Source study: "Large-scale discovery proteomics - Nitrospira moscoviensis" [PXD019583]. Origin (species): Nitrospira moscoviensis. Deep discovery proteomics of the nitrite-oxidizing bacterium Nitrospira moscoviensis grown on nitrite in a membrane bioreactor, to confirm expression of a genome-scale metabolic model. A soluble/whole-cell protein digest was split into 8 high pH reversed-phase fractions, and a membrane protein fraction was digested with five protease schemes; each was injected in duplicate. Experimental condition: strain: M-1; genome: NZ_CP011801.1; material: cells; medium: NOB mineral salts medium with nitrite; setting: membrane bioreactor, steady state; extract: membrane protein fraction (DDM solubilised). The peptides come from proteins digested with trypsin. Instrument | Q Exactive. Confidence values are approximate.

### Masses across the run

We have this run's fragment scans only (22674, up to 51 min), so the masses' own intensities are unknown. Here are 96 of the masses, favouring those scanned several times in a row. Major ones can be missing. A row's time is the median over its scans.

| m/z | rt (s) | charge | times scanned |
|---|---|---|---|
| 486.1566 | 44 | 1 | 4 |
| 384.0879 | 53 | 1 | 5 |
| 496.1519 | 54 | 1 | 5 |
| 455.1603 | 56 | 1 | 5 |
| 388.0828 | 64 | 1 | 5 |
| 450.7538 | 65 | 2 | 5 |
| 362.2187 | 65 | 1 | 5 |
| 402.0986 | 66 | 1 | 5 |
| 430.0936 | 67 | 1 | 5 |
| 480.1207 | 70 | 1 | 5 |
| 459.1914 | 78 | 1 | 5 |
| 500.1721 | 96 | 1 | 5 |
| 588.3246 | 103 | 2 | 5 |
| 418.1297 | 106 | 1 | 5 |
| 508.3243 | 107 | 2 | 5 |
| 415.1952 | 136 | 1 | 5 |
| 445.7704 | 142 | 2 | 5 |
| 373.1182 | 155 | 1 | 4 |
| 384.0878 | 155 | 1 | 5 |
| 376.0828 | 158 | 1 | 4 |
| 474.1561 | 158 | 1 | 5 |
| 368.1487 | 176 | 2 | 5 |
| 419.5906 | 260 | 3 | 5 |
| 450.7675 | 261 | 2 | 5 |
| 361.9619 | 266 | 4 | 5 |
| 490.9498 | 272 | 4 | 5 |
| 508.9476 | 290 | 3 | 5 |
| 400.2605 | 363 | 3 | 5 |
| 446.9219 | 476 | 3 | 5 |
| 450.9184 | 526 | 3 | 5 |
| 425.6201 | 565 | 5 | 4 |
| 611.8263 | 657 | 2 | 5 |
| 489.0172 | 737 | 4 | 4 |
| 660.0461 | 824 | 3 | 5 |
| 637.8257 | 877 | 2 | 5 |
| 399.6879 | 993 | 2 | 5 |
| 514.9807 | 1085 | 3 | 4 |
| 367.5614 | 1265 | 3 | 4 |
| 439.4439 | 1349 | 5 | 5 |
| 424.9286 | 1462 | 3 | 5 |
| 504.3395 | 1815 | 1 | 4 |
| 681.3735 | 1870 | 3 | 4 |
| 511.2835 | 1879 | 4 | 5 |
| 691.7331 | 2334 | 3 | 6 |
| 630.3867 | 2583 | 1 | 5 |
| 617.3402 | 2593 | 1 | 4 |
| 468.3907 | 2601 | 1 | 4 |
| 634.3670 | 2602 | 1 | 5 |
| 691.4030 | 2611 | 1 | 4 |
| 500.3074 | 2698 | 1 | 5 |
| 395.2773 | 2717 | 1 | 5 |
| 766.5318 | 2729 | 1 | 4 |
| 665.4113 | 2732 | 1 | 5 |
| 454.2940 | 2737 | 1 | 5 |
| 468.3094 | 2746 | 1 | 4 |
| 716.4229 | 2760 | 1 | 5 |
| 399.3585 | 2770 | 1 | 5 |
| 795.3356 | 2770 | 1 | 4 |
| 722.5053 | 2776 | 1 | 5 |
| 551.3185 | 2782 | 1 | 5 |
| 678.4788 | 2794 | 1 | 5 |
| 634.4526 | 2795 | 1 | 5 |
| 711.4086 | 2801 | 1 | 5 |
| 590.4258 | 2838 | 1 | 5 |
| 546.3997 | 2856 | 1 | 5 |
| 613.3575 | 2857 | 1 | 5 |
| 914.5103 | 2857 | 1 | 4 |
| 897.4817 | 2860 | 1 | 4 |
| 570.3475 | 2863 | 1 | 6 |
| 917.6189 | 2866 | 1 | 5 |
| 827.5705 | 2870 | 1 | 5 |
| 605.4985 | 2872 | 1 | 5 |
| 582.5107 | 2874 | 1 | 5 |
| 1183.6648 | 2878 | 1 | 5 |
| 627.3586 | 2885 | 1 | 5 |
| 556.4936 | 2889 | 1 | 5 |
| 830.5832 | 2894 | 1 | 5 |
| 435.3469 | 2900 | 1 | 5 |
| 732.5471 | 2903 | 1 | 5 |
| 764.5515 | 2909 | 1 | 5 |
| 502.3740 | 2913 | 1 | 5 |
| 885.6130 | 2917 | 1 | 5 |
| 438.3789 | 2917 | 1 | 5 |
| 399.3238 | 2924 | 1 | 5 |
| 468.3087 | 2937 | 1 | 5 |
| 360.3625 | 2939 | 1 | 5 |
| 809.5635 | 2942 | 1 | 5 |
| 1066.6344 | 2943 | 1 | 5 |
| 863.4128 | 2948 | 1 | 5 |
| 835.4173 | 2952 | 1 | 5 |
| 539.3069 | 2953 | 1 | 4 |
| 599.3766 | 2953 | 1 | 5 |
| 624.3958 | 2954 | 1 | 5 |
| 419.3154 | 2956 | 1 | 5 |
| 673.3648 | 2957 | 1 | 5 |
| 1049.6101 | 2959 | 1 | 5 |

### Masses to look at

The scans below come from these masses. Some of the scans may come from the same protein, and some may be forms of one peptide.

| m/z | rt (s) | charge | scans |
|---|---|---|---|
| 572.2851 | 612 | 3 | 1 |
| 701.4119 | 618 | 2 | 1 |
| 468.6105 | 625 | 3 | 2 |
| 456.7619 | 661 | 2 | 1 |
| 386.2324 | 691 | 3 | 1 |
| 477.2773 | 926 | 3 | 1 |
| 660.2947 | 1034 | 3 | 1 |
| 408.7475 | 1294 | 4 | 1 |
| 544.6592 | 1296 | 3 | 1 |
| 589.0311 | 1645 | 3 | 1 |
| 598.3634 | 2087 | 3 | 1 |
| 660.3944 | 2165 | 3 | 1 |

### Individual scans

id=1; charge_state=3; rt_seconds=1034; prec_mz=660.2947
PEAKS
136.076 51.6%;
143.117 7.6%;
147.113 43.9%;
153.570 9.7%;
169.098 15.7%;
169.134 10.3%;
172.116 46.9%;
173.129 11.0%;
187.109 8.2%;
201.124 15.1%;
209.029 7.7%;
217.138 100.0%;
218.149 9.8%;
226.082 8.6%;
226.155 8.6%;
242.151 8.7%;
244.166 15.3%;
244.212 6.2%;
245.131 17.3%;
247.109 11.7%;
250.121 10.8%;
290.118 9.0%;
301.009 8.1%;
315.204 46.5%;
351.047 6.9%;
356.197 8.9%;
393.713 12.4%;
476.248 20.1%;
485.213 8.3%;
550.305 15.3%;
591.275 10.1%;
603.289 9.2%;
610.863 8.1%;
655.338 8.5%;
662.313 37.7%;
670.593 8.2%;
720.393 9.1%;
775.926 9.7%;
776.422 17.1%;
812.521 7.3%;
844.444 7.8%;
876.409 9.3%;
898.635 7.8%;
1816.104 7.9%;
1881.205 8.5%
Interpreted peaks: 136.076 [Imm-Y] | 147.113 [y1] | 201.124 [y2-NH3] | 218.149 [y2] | 356.197 [int. IQN] | 476.248 [y5] | 591.275 [y6] | 662.313 [y7] | 876.409 [y9]
Ranking: {"[+42.0106]-MIQNYTYM[+15.9949]DVADNSGAK": 0.75, "[+42.0106]-M[+15.9949]IQNYTYMDVADNSGAK": 0.15}
Localization is not certain.

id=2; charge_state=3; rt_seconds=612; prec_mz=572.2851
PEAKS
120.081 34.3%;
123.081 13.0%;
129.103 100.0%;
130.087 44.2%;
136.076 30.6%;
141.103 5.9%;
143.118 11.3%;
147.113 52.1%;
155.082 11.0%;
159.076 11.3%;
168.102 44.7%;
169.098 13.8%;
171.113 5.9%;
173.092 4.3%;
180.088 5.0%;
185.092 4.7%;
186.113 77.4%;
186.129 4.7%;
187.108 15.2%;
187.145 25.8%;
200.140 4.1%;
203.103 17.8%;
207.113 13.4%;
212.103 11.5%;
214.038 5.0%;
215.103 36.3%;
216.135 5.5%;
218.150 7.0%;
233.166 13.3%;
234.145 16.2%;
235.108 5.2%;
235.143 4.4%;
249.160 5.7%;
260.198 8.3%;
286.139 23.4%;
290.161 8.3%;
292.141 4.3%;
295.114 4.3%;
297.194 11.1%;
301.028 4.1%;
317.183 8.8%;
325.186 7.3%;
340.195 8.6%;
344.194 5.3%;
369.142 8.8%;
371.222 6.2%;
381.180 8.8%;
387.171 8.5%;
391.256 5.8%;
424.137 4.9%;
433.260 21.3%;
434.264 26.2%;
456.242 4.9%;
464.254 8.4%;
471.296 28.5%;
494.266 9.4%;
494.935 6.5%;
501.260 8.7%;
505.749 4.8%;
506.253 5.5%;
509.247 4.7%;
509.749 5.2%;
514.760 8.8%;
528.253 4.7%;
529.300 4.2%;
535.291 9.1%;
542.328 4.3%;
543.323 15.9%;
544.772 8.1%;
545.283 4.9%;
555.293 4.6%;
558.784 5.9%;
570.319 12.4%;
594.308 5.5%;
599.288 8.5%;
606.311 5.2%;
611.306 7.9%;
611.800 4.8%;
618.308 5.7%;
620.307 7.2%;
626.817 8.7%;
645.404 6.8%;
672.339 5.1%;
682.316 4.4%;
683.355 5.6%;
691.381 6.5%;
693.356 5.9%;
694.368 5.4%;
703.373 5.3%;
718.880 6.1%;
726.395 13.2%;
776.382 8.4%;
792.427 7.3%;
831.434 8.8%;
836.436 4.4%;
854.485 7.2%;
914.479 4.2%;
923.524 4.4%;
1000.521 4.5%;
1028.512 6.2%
Interpreted peaks: 120.081 [Imm-F] | 129.103 [y1-H2O] | 130.087 [y1-NH3] | 147.113 [y1] | 187.108 [a2] | 215.103 [b2] | 216.135 [y2-H2O] | 234.145 [y2] | 286.139 [b3] | 317.183 [y3-CH4SO] | 381.180 [y3] | 464.254 [y4-CH4SO] | 528.253 [y4] | 535.291 [y5-CH4SO] | 558.784 [b10^2] | 594.308 [b11^2] | 599.288 [y5]
Ranking: {"VDALHREGTHAFM[+15.9949]SK": 0.90}

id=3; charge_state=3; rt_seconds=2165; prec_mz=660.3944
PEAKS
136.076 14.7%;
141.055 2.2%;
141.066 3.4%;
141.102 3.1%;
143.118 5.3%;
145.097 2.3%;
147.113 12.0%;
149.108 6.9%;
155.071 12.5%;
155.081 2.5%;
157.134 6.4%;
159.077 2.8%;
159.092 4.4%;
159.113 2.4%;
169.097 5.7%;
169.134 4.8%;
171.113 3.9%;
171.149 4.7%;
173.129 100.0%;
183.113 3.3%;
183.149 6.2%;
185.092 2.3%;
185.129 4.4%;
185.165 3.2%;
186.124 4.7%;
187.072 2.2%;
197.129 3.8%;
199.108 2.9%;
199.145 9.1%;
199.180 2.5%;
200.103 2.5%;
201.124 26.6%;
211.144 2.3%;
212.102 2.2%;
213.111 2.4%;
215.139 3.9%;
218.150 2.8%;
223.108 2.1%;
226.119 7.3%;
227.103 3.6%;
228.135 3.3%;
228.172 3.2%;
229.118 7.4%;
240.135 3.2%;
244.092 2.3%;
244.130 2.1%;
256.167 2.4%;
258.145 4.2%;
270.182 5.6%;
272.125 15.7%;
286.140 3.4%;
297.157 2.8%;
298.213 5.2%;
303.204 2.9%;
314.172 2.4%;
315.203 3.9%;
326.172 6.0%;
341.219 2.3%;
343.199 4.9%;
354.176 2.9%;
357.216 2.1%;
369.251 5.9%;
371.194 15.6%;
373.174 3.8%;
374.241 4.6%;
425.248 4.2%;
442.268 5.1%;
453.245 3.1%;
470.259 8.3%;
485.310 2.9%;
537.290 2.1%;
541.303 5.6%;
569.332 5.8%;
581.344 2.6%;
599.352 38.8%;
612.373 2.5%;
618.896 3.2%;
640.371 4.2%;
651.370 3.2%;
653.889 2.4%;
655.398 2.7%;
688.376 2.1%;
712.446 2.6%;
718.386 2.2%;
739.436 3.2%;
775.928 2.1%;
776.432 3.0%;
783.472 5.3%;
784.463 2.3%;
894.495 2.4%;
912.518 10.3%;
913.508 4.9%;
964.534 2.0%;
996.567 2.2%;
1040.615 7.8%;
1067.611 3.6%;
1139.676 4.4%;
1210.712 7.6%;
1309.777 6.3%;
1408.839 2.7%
Interpreted peaks: 143.118 [int. LG-CO] | 147.113 [y1] | 157.134 [int. AI-CO] | 171.113 [int. LG] | 171.149 [int. VV-CO] | 173.129 [a2] | 183.113 [b2-H2O] | 183.149 [int. IP-CO] | 185.129 [int. AI] | 199.145 [int. VV] | 200.103 [int. QA] | 201.124 [b2] | 211.144 [int. IP] | 226.119 [int. PQ] | 228.135 [int. AGV] | 228.172 [y2-H2O] | 240.135 [b3-H2O] | 258.145 [b3] | 270.182 [int. VVA] | 272.125 [int. GDV] | 286.140 [int. LGD] | 297.157 [int. PQA] | 298.213 [int. VVV] | 303.204 [y3] | 314.172 [int. DVV] | 354.176 [int. PQAG] | 357.216 [y4-NH3] | 369.251 [int. VVVA] | 371.194 [int. GDVV] | 373.174 [b4] | 374.241 [y4] | 442.268 [int. KEAI] | 453.245 [int. PQAGV] | 599.352 [y6] | 655.398 [y13^2] | 712.446 [y7] | 739.436 [b15^2] | 783.472 [y8] | 894.495 [y9-H2O] | 912.518 [y9] | 1040.615 [y10] | 1139.676 [y11] | 1210.712 [y12] | 1309.777 [y13] | 1408.839 [y14]
Ranking: {"SLGDVVVVAVKEAIPQAGVK": 0.99}

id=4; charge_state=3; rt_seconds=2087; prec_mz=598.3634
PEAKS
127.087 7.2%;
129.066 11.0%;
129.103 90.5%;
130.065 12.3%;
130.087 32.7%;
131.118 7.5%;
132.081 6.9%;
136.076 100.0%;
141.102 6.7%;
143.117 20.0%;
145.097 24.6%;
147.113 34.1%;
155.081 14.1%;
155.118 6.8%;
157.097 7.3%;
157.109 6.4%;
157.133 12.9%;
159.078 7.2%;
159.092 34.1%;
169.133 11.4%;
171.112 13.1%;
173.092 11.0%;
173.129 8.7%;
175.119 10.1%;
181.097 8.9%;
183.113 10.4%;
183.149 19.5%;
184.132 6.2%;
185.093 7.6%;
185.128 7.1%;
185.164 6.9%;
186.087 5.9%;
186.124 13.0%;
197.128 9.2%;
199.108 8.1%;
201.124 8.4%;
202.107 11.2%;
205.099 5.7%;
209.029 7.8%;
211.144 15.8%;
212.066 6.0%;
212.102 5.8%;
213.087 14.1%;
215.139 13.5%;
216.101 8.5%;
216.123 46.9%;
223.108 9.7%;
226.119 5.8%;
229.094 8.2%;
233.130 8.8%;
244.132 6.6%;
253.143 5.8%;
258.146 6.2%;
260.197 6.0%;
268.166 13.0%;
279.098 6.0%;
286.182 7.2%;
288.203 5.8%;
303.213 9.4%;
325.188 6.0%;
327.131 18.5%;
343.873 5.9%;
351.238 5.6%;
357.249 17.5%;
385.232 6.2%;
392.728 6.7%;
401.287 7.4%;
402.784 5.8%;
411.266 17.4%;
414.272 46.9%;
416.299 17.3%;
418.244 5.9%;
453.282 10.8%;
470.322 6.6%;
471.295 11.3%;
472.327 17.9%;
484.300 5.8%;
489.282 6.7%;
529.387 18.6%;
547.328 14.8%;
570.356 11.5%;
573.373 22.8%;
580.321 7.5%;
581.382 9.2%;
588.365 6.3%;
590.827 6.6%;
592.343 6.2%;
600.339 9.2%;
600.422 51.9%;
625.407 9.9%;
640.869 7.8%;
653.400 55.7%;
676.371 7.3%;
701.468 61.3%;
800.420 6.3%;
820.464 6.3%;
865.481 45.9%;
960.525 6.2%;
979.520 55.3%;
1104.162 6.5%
Interpreted peaks: 129.103 [y1-H2O] | 130.087 [y1-NH3] | 147.113 [y1] | 303.213 [y2] | 327.131 [int. PDN] | 351.238 [y6^2] | 411.266 [b3] | 416.299 [y3] | 529.387 [y4] | 600.422 [y5] | 625.407 [a5] | 653.400 [b5] | 701.468 [y6] | 865.481 [b7] | 979.520 [b8]
Ranking: {"[+27.9949]-ILRIEPDNLTALIRK": 0.70, "something unlisted": 0.30}

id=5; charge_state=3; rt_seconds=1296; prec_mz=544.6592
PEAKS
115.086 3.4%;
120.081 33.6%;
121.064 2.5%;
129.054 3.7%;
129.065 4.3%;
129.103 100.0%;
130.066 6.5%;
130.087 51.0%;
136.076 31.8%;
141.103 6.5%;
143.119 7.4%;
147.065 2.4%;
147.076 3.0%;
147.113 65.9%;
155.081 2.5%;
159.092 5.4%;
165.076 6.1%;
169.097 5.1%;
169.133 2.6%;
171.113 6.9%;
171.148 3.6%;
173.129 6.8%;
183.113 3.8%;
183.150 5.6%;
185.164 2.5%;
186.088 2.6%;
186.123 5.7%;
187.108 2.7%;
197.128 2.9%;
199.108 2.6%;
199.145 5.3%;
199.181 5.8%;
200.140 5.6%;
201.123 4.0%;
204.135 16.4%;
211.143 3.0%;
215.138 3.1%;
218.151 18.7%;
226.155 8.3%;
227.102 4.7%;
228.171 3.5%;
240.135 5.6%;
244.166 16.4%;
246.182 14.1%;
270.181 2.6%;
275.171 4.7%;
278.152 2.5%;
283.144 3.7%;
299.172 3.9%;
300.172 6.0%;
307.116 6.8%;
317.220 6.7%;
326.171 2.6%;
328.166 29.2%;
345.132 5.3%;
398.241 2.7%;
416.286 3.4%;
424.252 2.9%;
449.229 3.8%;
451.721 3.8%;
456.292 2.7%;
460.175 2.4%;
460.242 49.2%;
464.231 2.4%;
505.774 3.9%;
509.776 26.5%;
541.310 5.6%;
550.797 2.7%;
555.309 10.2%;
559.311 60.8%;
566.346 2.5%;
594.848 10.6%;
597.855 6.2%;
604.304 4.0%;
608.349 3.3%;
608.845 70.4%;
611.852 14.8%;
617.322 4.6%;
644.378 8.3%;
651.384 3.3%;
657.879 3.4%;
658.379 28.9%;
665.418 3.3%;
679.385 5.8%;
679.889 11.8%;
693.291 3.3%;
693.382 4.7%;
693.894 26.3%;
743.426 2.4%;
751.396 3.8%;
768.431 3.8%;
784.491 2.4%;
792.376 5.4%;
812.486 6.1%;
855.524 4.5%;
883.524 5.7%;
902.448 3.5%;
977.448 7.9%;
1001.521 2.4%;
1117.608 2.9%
Interpreted peaks: 129.103 [y1-H2O] | 130.087 [y1-NH3] | 136.076 [Imm-Y] | 143.119 [int. LG-CO] | 147.113 [y1] | 171.113 [int. LG] | 171.148 [int. VV-CO] | 173.129 [int. SL-CO] | 183.113 [int. SL-H2O] | 199.145 [int. VV] | 201.123 [int. SL] | 228.171 [y2-H2O] | 246.182 [y2] | 270.181 [int. VVA] | 317.220 [y3] | 416.286 [y4] | 460.242 [b8^2] | 509.776 [b9^2] | 550.797 [b10-NH3^2] | 559.311 [b10^2] | 608.845 [b11^2] | 617.322 [b5-NH3] | 651.384 [y13-H2O^2] | 658.379 [b12^2] | 693.894 [b13^2] | 743.426 [b14^2] | 902.448 [b8-NH3] | 1001.521 [b9-NH3] | 1117.608 [b10]
Ranking: {"RRYASLGDVVVVAVK": 0.99}

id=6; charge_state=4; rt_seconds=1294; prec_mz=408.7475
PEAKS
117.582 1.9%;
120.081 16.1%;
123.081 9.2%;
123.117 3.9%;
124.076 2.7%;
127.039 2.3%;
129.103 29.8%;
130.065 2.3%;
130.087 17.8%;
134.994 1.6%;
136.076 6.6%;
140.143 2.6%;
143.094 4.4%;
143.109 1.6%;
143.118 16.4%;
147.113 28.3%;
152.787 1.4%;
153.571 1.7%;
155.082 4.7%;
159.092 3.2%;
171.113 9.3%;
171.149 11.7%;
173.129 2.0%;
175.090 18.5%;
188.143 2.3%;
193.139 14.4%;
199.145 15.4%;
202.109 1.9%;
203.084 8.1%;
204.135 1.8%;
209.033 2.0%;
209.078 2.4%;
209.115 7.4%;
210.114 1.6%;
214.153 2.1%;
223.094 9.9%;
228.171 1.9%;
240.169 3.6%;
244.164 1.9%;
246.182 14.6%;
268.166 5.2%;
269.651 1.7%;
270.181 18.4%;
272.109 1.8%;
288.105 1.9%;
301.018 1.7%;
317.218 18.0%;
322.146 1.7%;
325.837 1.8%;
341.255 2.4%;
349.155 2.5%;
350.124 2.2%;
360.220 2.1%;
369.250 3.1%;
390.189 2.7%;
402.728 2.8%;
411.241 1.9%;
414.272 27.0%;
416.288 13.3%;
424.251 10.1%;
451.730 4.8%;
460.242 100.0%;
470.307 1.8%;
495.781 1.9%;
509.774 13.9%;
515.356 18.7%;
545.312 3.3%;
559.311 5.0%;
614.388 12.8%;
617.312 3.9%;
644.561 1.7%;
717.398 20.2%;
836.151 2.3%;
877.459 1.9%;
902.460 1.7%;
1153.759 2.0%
Same neutral mass as scan 5, at another charge and at about the same time. Shared peaks include scan 5's b8^2, b9^2, b10^2, y1, y2, y3 and y4.
Interpreted peaks: 129.103 [y1-H2O] | 130.087 [y1-NH3] | 136.076 [Imm-Y] | 143.118 [int. LG-CO] | 147.113 [y1] | 171.113 [int. LG] | 171.149 [int. VV-CO] | 199.145 [int. VV] | 228.171 [y2-H2O] | 246.182 [y2] | 270.181 [int. VVA] | 317.218 [y3] | 369.250 [int. VVVA] | 402.728 [b7^2] | 416.288 [y4] | 451.730 [b8-NH3^2] | 460.242 [b8^2] | 509.774 [b9^2] | 515.356 [y5] | 559.311 [b10^2] | 617.312 [b5-NH3]
Ranking: {"RRYASLGDVVVVAVK": 0.99}

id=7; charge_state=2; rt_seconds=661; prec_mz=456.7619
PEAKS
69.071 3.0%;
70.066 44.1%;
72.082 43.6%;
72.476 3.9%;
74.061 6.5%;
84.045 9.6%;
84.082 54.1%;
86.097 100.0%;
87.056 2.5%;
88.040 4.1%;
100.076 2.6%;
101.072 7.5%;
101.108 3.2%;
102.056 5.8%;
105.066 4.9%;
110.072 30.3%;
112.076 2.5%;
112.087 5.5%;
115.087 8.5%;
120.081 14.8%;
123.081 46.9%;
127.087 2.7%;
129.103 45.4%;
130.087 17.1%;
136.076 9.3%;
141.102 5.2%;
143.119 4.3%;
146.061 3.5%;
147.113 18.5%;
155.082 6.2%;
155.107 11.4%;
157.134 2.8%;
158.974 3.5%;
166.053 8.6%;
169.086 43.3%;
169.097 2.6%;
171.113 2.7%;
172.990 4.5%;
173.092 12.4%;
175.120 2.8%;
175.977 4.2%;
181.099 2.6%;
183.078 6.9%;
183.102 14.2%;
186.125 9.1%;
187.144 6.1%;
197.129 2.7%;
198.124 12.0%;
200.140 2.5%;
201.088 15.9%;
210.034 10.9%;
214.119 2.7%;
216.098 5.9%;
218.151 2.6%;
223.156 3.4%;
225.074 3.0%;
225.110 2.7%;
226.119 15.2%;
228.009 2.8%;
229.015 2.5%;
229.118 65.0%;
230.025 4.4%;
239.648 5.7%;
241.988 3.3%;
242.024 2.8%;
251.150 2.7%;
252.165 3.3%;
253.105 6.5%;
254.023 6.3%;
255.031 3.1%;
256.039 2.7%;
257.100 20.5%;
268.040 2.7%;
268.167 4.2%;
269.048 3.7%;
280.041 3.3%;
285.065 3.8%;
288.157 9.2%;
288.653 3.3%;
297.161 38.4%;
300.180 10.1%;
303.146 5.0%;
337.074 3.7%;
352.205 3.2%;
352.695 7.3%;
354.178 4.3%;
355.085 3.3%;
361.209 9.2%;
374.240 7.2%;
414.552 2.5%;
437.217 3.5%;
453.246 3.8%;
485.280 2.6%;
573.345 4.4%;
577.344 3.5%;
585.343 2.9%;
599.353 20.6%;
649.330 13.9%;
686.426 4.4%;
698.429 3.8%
Relative to scan 3, the neutral mass is about 1066.65 Da lighter. The peaks in common include scan 3's y1, y4 and y6.
Interpreted peaks: 70.066 [Imm-P] | 72.082 [Imm-V] | 84.045 [Imm-E-H2O] | 84.082 [Imm-K-NH3] | 86.097 [Imm-L/I] | 101.072 [Imm-Q] | 101.108 [Imm-K] | 102.056 [a1] | 129.103 [y1-H2O] | 130.087 [y1-NH3] | 147.113 [y1] | 173.092 [a2] | 183.078 [b2-H2O] | 201.088 [b2] | 300.180 [y6^2] | 354.178 [int. PQAG] | 374.240 [y4] | 453.246 [int. PQAGV] | 599.353 [y6] | 649.330 [b7-H2O]
Ranking: {"EAIPQAGVK": 0.85, "something unlisted": 0.15}

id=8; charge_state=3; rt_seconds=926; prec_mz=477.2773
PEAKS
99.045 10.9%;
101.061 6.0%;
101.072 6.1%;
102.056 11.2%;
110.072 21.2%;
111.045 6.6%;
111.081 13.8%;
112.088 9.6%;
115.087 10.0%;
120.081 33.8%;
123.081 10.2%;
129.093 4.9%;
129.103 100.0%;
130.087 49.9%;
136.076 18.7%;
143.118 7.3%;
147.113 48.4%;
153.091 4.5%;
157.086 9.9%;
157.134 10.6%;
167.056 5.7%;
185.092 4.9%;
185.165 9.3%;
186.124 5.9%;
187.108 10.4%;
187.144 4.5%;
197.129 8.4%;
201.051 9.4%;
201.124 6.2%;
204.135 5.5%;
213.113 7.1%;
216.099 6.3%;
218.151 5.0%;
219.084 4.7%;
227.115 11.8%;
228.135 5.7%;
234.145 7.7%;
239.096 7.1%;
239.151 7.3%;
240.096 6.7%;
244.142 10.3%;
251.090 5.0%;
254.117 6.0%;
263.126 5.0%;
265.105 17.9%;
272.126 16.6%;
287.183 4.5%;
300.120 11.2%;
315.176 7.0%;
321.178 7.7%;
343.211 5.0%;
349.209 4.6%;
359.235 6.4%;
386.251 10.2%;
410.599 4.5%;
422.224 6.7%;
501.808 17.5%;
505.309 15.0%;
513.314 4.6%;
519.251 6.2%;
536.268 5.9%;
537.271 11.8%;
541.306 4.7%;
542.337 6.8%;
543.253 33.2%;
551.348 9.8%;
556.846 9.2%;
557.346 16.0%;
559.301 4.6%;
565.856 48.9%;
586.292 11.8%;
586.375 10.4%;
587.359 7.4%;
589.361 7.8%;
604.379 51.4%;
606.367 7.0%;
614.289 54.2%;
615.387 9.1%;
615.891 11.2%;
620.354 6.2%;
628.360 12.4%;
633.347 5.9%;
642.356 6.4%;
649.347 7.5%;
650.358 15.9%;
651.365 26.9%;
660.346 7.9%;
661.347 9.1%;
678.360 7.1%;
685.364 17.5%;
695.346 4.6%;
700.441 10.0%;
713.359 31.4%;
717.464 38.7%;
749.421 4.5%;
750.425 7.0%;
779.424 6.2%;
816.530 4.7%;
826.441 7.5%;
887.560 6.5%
Interpreted peaks: 112.088 [Imm-R-NH3] | 129.103 [y1-H2O] | 130.087 [y1-NH3] | 147.113 [y1] | 187.108 [int. VS] | 201.051 [b2] | 244.142 [int. SR] | 263.126 [b5-H2O^2] | 300.120 [b3] | 315.176 [int. SRA] | 343.211 [int. VSR] | 349.209 [y3] | 359.235 [y6^2] | 505.309 [y4] | 541.306 [b10^2] | 543.253 [b5] | 556.846 [y10-H2O^2] | 557.346 [y10-NH3^2] | 565.856 [y10^2] | 586.292 [a6] | 587.359 [y5-NH3] | 604.379 [y5] | 614.289 [b6] | 615.387 [y11^2] | 615.891 [y11^2 isotope] | 633.347 [b12-H2O^2] | 642.356 [b12^2] | 685.364 [a7] | 695.346 [b7-H2O] | 700.441 [y6-NH3] | 713.359 [b7] | 717.464 [y6] | 816.530 [y7] | 826.441 [b8] | 887.560 [y8]
Ranking: {"[+27.9949]-GDVSRAVIVRTTK": 0.90}

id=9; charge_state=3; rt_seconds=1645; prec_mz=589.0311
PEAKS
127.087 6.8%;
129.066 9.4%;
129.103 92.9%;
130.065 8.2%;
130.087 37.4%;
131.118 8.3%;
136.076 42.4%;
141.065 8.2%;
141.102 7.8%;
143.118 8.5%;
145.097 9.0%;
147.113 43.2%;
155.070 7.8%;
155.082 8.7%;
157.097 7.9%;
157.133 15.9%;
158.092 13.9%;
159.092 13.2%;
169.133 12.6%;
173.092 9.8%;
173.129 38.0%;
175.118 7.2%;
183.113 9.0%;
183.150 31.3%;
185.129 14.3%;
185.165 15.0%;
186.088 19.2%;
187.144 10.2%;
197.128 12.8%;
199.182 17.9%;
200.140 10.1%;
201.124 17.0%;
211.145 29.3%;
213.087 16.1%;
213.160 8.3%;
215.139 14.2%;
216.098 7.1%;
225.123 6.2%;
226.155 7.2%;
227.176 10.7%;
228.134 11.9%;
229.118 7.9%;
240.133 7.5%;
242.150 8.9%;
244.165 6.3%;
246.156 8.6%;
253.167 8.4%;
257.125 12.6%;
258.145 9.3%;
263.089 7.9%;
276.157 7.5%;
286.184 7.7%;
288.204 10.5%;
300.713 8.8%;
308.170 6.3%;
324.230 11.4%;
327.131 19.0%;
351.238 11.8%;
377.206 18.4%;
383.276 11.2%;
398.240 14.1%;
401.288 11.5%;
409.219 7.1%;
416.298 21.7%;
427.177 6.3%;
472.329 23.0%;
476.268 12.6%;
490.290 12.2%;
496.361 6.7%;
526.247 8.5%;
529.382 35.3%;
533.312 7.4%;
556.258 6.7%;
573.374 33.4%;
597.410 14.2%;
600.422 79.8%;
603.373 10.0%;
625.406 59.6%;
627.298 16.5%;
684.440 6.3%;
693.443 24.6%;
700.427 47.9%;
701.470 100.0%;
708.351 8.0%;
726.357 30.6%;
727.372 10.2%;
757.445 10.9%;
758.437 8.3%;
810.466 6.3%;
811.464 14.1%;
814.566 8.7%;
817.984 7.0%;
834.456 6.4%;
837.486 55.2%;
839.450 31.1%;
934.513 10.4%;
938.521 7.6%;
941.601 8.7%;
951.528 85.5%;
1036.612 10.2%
Interpreted peaks: 129.103 [y1-H2O] | 130.087 [y1-NH3] | 147.113 [y1] | 199.182 [a2] | 200.140 [y3-NH3^2] | 227.176 [b2] | 300.713 [y5^2] | 327.131 [int. PDN] | 351.238 [y6^2] | 383.276 [b3] | 416.298 [y3] | 476.268 [b8^2] | 496.361 [b4] | 529.382 [y4] | 597.410 [a5] | 600.422 [y5] | 625.406 [b5] | 684.440 [y6-NH3] | 701.470 [y6] | 817.984 [y14-NH3^2] | 837.486 [b7] | 951.528 [b8]
Ranking: {"ILRIEPDNLTALIRK": 0.99}

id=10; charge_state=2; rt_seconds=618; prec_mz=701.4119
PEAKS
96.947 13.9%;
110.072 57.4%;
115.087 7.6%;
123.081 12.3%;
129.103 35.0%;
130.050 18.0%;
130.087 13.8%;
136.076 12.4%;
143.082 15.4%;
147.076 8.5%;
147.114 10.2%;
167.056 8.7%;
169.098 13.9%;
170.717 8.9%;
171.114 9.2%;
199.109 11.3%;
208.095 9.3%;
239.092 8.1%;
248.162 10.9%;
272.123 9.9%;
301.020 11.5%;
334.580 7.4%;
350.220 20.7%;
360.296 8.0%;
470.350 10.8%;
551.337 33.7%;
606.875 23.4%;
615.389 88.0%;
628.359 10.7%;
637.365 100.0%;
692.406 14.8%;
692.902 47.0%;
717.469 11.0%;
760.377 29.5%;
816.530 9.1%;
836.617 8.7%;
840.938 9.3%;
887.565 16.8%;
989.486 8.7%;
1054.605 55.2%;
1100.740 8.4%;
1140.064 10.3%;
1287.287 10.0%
Relative to scan 8, this peptide measures about 28.00 Da lighter. Shared peaks include that scan's y1, y6, y7, y8 and y11^2. Moved by the same mass, divided by the ion's charge: that scan's b3 to 272.123, b12^2 to 628.359.
Interpreted peaks: 129.103 [y1-H2O] | 130.087 [y1-NH3] | 147.114 [y1] | 248.162 [y2] | 272.123 [b3] | 606.875 [y11-NH3^2] | 615.389 [y11^2] | 628.359 [b12^2] | 692.406 [p-H2O^2] | 692.902 [p-NH3^2] | 717.469 [y6] | 816.530 [y7] | 887.565 [y8]
Ranking: {"GDVSRAVIVRTTK": 0.90}

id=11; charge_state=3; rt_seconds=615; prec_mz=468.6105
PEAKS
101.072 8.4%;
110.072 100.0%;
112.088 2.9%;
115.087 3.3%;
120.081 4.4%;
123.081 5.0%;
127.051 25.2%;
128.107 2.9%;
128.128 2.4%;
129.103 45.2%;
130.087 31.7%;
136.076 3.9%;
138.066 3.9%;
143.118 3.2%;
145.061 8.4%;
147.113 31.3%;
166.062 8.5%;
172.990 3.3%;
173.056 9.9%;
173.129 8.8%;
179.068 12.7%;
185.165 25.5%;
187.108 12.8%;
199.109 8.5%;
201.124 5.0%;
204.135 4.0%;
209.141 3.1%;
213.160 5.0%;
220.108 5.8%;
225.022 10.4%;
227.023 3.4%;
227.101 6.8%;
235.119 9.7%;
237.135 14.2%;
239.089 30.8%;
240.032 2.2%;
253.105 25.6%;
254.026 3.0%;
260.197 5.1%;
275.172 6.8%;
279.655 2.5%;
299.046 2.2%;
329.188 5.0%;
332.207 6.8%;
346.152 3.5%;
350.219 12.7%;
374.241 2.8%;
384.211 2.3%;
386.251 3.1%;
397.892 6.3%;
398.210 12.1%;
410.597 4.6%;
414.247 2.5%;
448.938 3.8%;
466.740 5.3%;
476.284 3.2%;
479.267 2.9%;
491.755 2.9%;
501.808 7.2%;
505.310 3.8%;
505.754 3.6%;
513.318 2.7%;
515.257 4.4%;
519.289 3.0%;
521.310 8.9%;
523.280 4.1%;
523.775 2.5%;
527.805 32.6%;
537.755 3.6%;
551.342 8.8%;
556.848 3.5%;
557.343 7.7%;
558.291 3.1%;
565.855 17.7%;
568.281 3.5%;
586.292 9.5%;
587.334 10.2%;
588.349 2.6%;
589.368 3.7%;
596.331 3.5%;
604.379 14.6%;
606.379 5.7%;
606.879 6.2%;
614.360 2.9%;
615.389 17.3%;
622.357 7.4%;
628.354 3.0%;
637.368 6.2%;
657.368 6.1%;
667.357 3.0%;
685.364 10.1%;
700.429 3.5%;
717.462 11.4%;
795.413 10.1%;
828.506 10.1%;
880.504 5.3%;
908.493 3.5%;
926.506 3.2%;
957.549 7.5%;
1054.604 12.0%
Interpreted peaks: 112.088 [Imm-R-NH3] | 129.103 [y1-H2O] | 130.087 [y1-NH3] | 145.061 [a2] | 147.113 [y1] | 173.056 [b2] | 410.597 [y11^3] | 414.247 [int. VSRA] | 448.938 [y12^3] | 505.310 [y4] | 515.257 [b5] | 556.848 [y10-H2O^2] | 557.343 [y10-NH3^2] | 565.855 [y10^2] | 568.281 [b6-H2O] | 586.292 [b6] | 604.379 [y5] | 606.379 [y11-H2O^2] | 606.879 [y11-NH3^2] | 615.389 [y11^2] | 628.354 [b12^2] | 657.368 [a7] | 667.357 [b7-H2O] | 685.364 [b7] | 717.462 [y6]
Ranking: {"GDVSRAVIVRTTK with an M+2 precursor": 0.90}

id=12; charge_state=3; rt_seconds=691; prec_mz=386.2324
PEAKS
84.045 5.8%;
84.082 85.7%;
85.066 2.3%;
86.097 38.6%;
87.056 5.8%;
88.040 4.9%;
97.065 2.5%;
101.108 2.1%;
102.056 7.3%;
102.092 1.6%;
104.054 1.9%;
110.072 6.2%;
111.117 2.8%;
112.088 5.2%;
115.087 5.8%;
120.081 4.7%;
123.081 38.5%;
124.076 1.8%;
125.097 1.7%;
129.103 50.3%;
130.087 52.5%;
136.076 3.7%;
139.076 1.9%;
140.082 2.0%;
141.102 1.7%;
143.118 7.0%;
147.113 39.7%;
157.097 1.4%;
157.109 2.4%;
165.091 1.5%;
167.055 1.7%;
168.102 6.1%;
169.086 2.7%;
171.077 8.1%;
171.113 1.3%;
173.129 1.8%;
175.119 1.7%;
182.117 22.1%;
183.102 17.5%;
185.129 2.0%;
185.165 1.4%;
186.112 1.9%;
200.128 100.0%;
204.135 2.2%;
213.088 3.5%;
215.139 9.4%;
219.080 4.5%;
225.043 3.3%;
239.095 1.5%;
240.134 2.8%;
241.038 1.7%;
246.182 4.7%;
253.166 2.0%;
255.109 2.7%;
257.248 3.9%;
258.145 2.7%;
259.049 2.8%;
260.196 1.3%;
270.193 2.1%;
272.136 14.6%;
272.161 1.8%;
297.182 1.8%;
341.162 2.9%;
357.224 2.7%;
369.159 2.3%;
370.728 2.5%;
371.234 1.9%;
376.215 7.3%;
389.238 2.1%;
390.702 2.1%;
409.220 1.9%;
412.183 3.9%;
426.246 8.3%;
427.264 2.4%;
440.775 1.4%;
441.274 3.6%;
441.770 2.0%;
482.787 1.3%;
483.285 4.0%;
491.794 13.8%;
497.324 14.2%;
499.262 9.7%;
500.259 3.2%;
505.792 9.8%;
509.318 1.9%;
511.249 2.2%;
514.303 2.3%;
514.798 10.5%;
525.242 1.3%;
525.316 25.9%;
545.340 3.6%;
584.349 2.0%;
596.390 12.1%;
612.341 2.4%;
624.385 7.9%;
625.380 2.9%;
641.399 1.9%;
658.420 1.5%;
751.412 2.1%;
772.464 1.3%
Interpreted peaks: 84.045 [Imm-E-H2O] | 84.082 [Imm-K-NH3] | 86.097 [Imm-L/I] | 87.056 [Imm-N] | 88.040 [Imm-D] | 101.108 [Imm-K] | 102.056 [Imm-E] | 112.088 [Imm-R-NH3] | 129.103 [y1-H2O] | 130.087 [y1-NH3] | 147.113 [y1] | 255.109 [b2-NH3] | 258.145 [y2-H2O] | 272.136 [b2] | 357.224 [a3] | 371.234 [y3-H2O] | 376.215 [b6-NH3^2] | 389.238 [y3] | 441.274 [b7^2] | 491.794 [y8-H2O^2] | 499.262 [b4] | 505.792 [b8^2] | 545.340 [y4] | 584.349 [a5] | 612.341 [b5] | 641.399 [y5-NH3] | 658.420 [y5] | 751.412 [b6-NH3] | 772.464 [y6]
Ranking: {"RDLNIRLEK": 0.98}

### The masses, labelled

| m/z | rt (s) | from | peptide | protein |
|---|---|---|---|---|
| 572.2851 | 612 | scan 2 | VDALHREGTHAFM[+15.9949]SK | Uncharacterized protein (A0A0K2G8Y3) |
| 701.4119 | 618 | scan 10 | GDVSRAVIVRTTK | rplN |
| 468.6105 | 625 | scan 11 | GDVSRAVIVRTTK with an M+2 precursor | rplN |
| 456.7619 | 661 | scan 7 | EAIPQAGVK | rplN |
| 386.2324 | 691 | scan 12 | RDLNIRLEK | Uncharacterized protein (A0A0K2G8Y3) |
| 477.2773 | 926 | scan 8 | [+27.9949]-GDVSRAVIVRTTK | rplN |
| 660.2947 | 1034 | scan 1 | [+42.0106]-MIQNYTYM[+15.9949]DVADNSGAK (site uncertain) | rplN |
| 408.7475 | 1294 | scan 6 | RRYASLGDVVVVAVK | rplN |
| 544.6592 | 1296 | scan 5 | RRYASLGDVVVVAVK | rplN |
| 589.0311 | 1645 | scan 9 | ILRIEPDNLTALIRK | Uncharacterized protein (A0A0K2G8Y3) |
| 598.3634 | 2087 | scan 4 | [+27.9949]-ILRIEPDNLTALIRK (uncertain) | Uncharacterized protein (A0A0K2G8Y3), if the peptide is right |
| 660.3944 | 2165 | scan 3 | SLGDVVVVAVKEAIPQAGVK | rplN |

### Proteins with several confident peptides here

- Scans 1, 3, 5, 6, 7, 8, 10 and 11: 5 peptides of Large ribosomal subunit protein uL14 (rplN, A0A0K2G9V3). These scans cover residues 1-17, 30-53 and 55-67 of its 122 residues.
- Scans 2, 9 and 12: 3 peptides of Uncharacterized protein (NITMOv2_0971, A0A0K2G8Y3). These scans cover residues 86-100 and 180-203 of its 465 residues. Scan 4 may belong here too.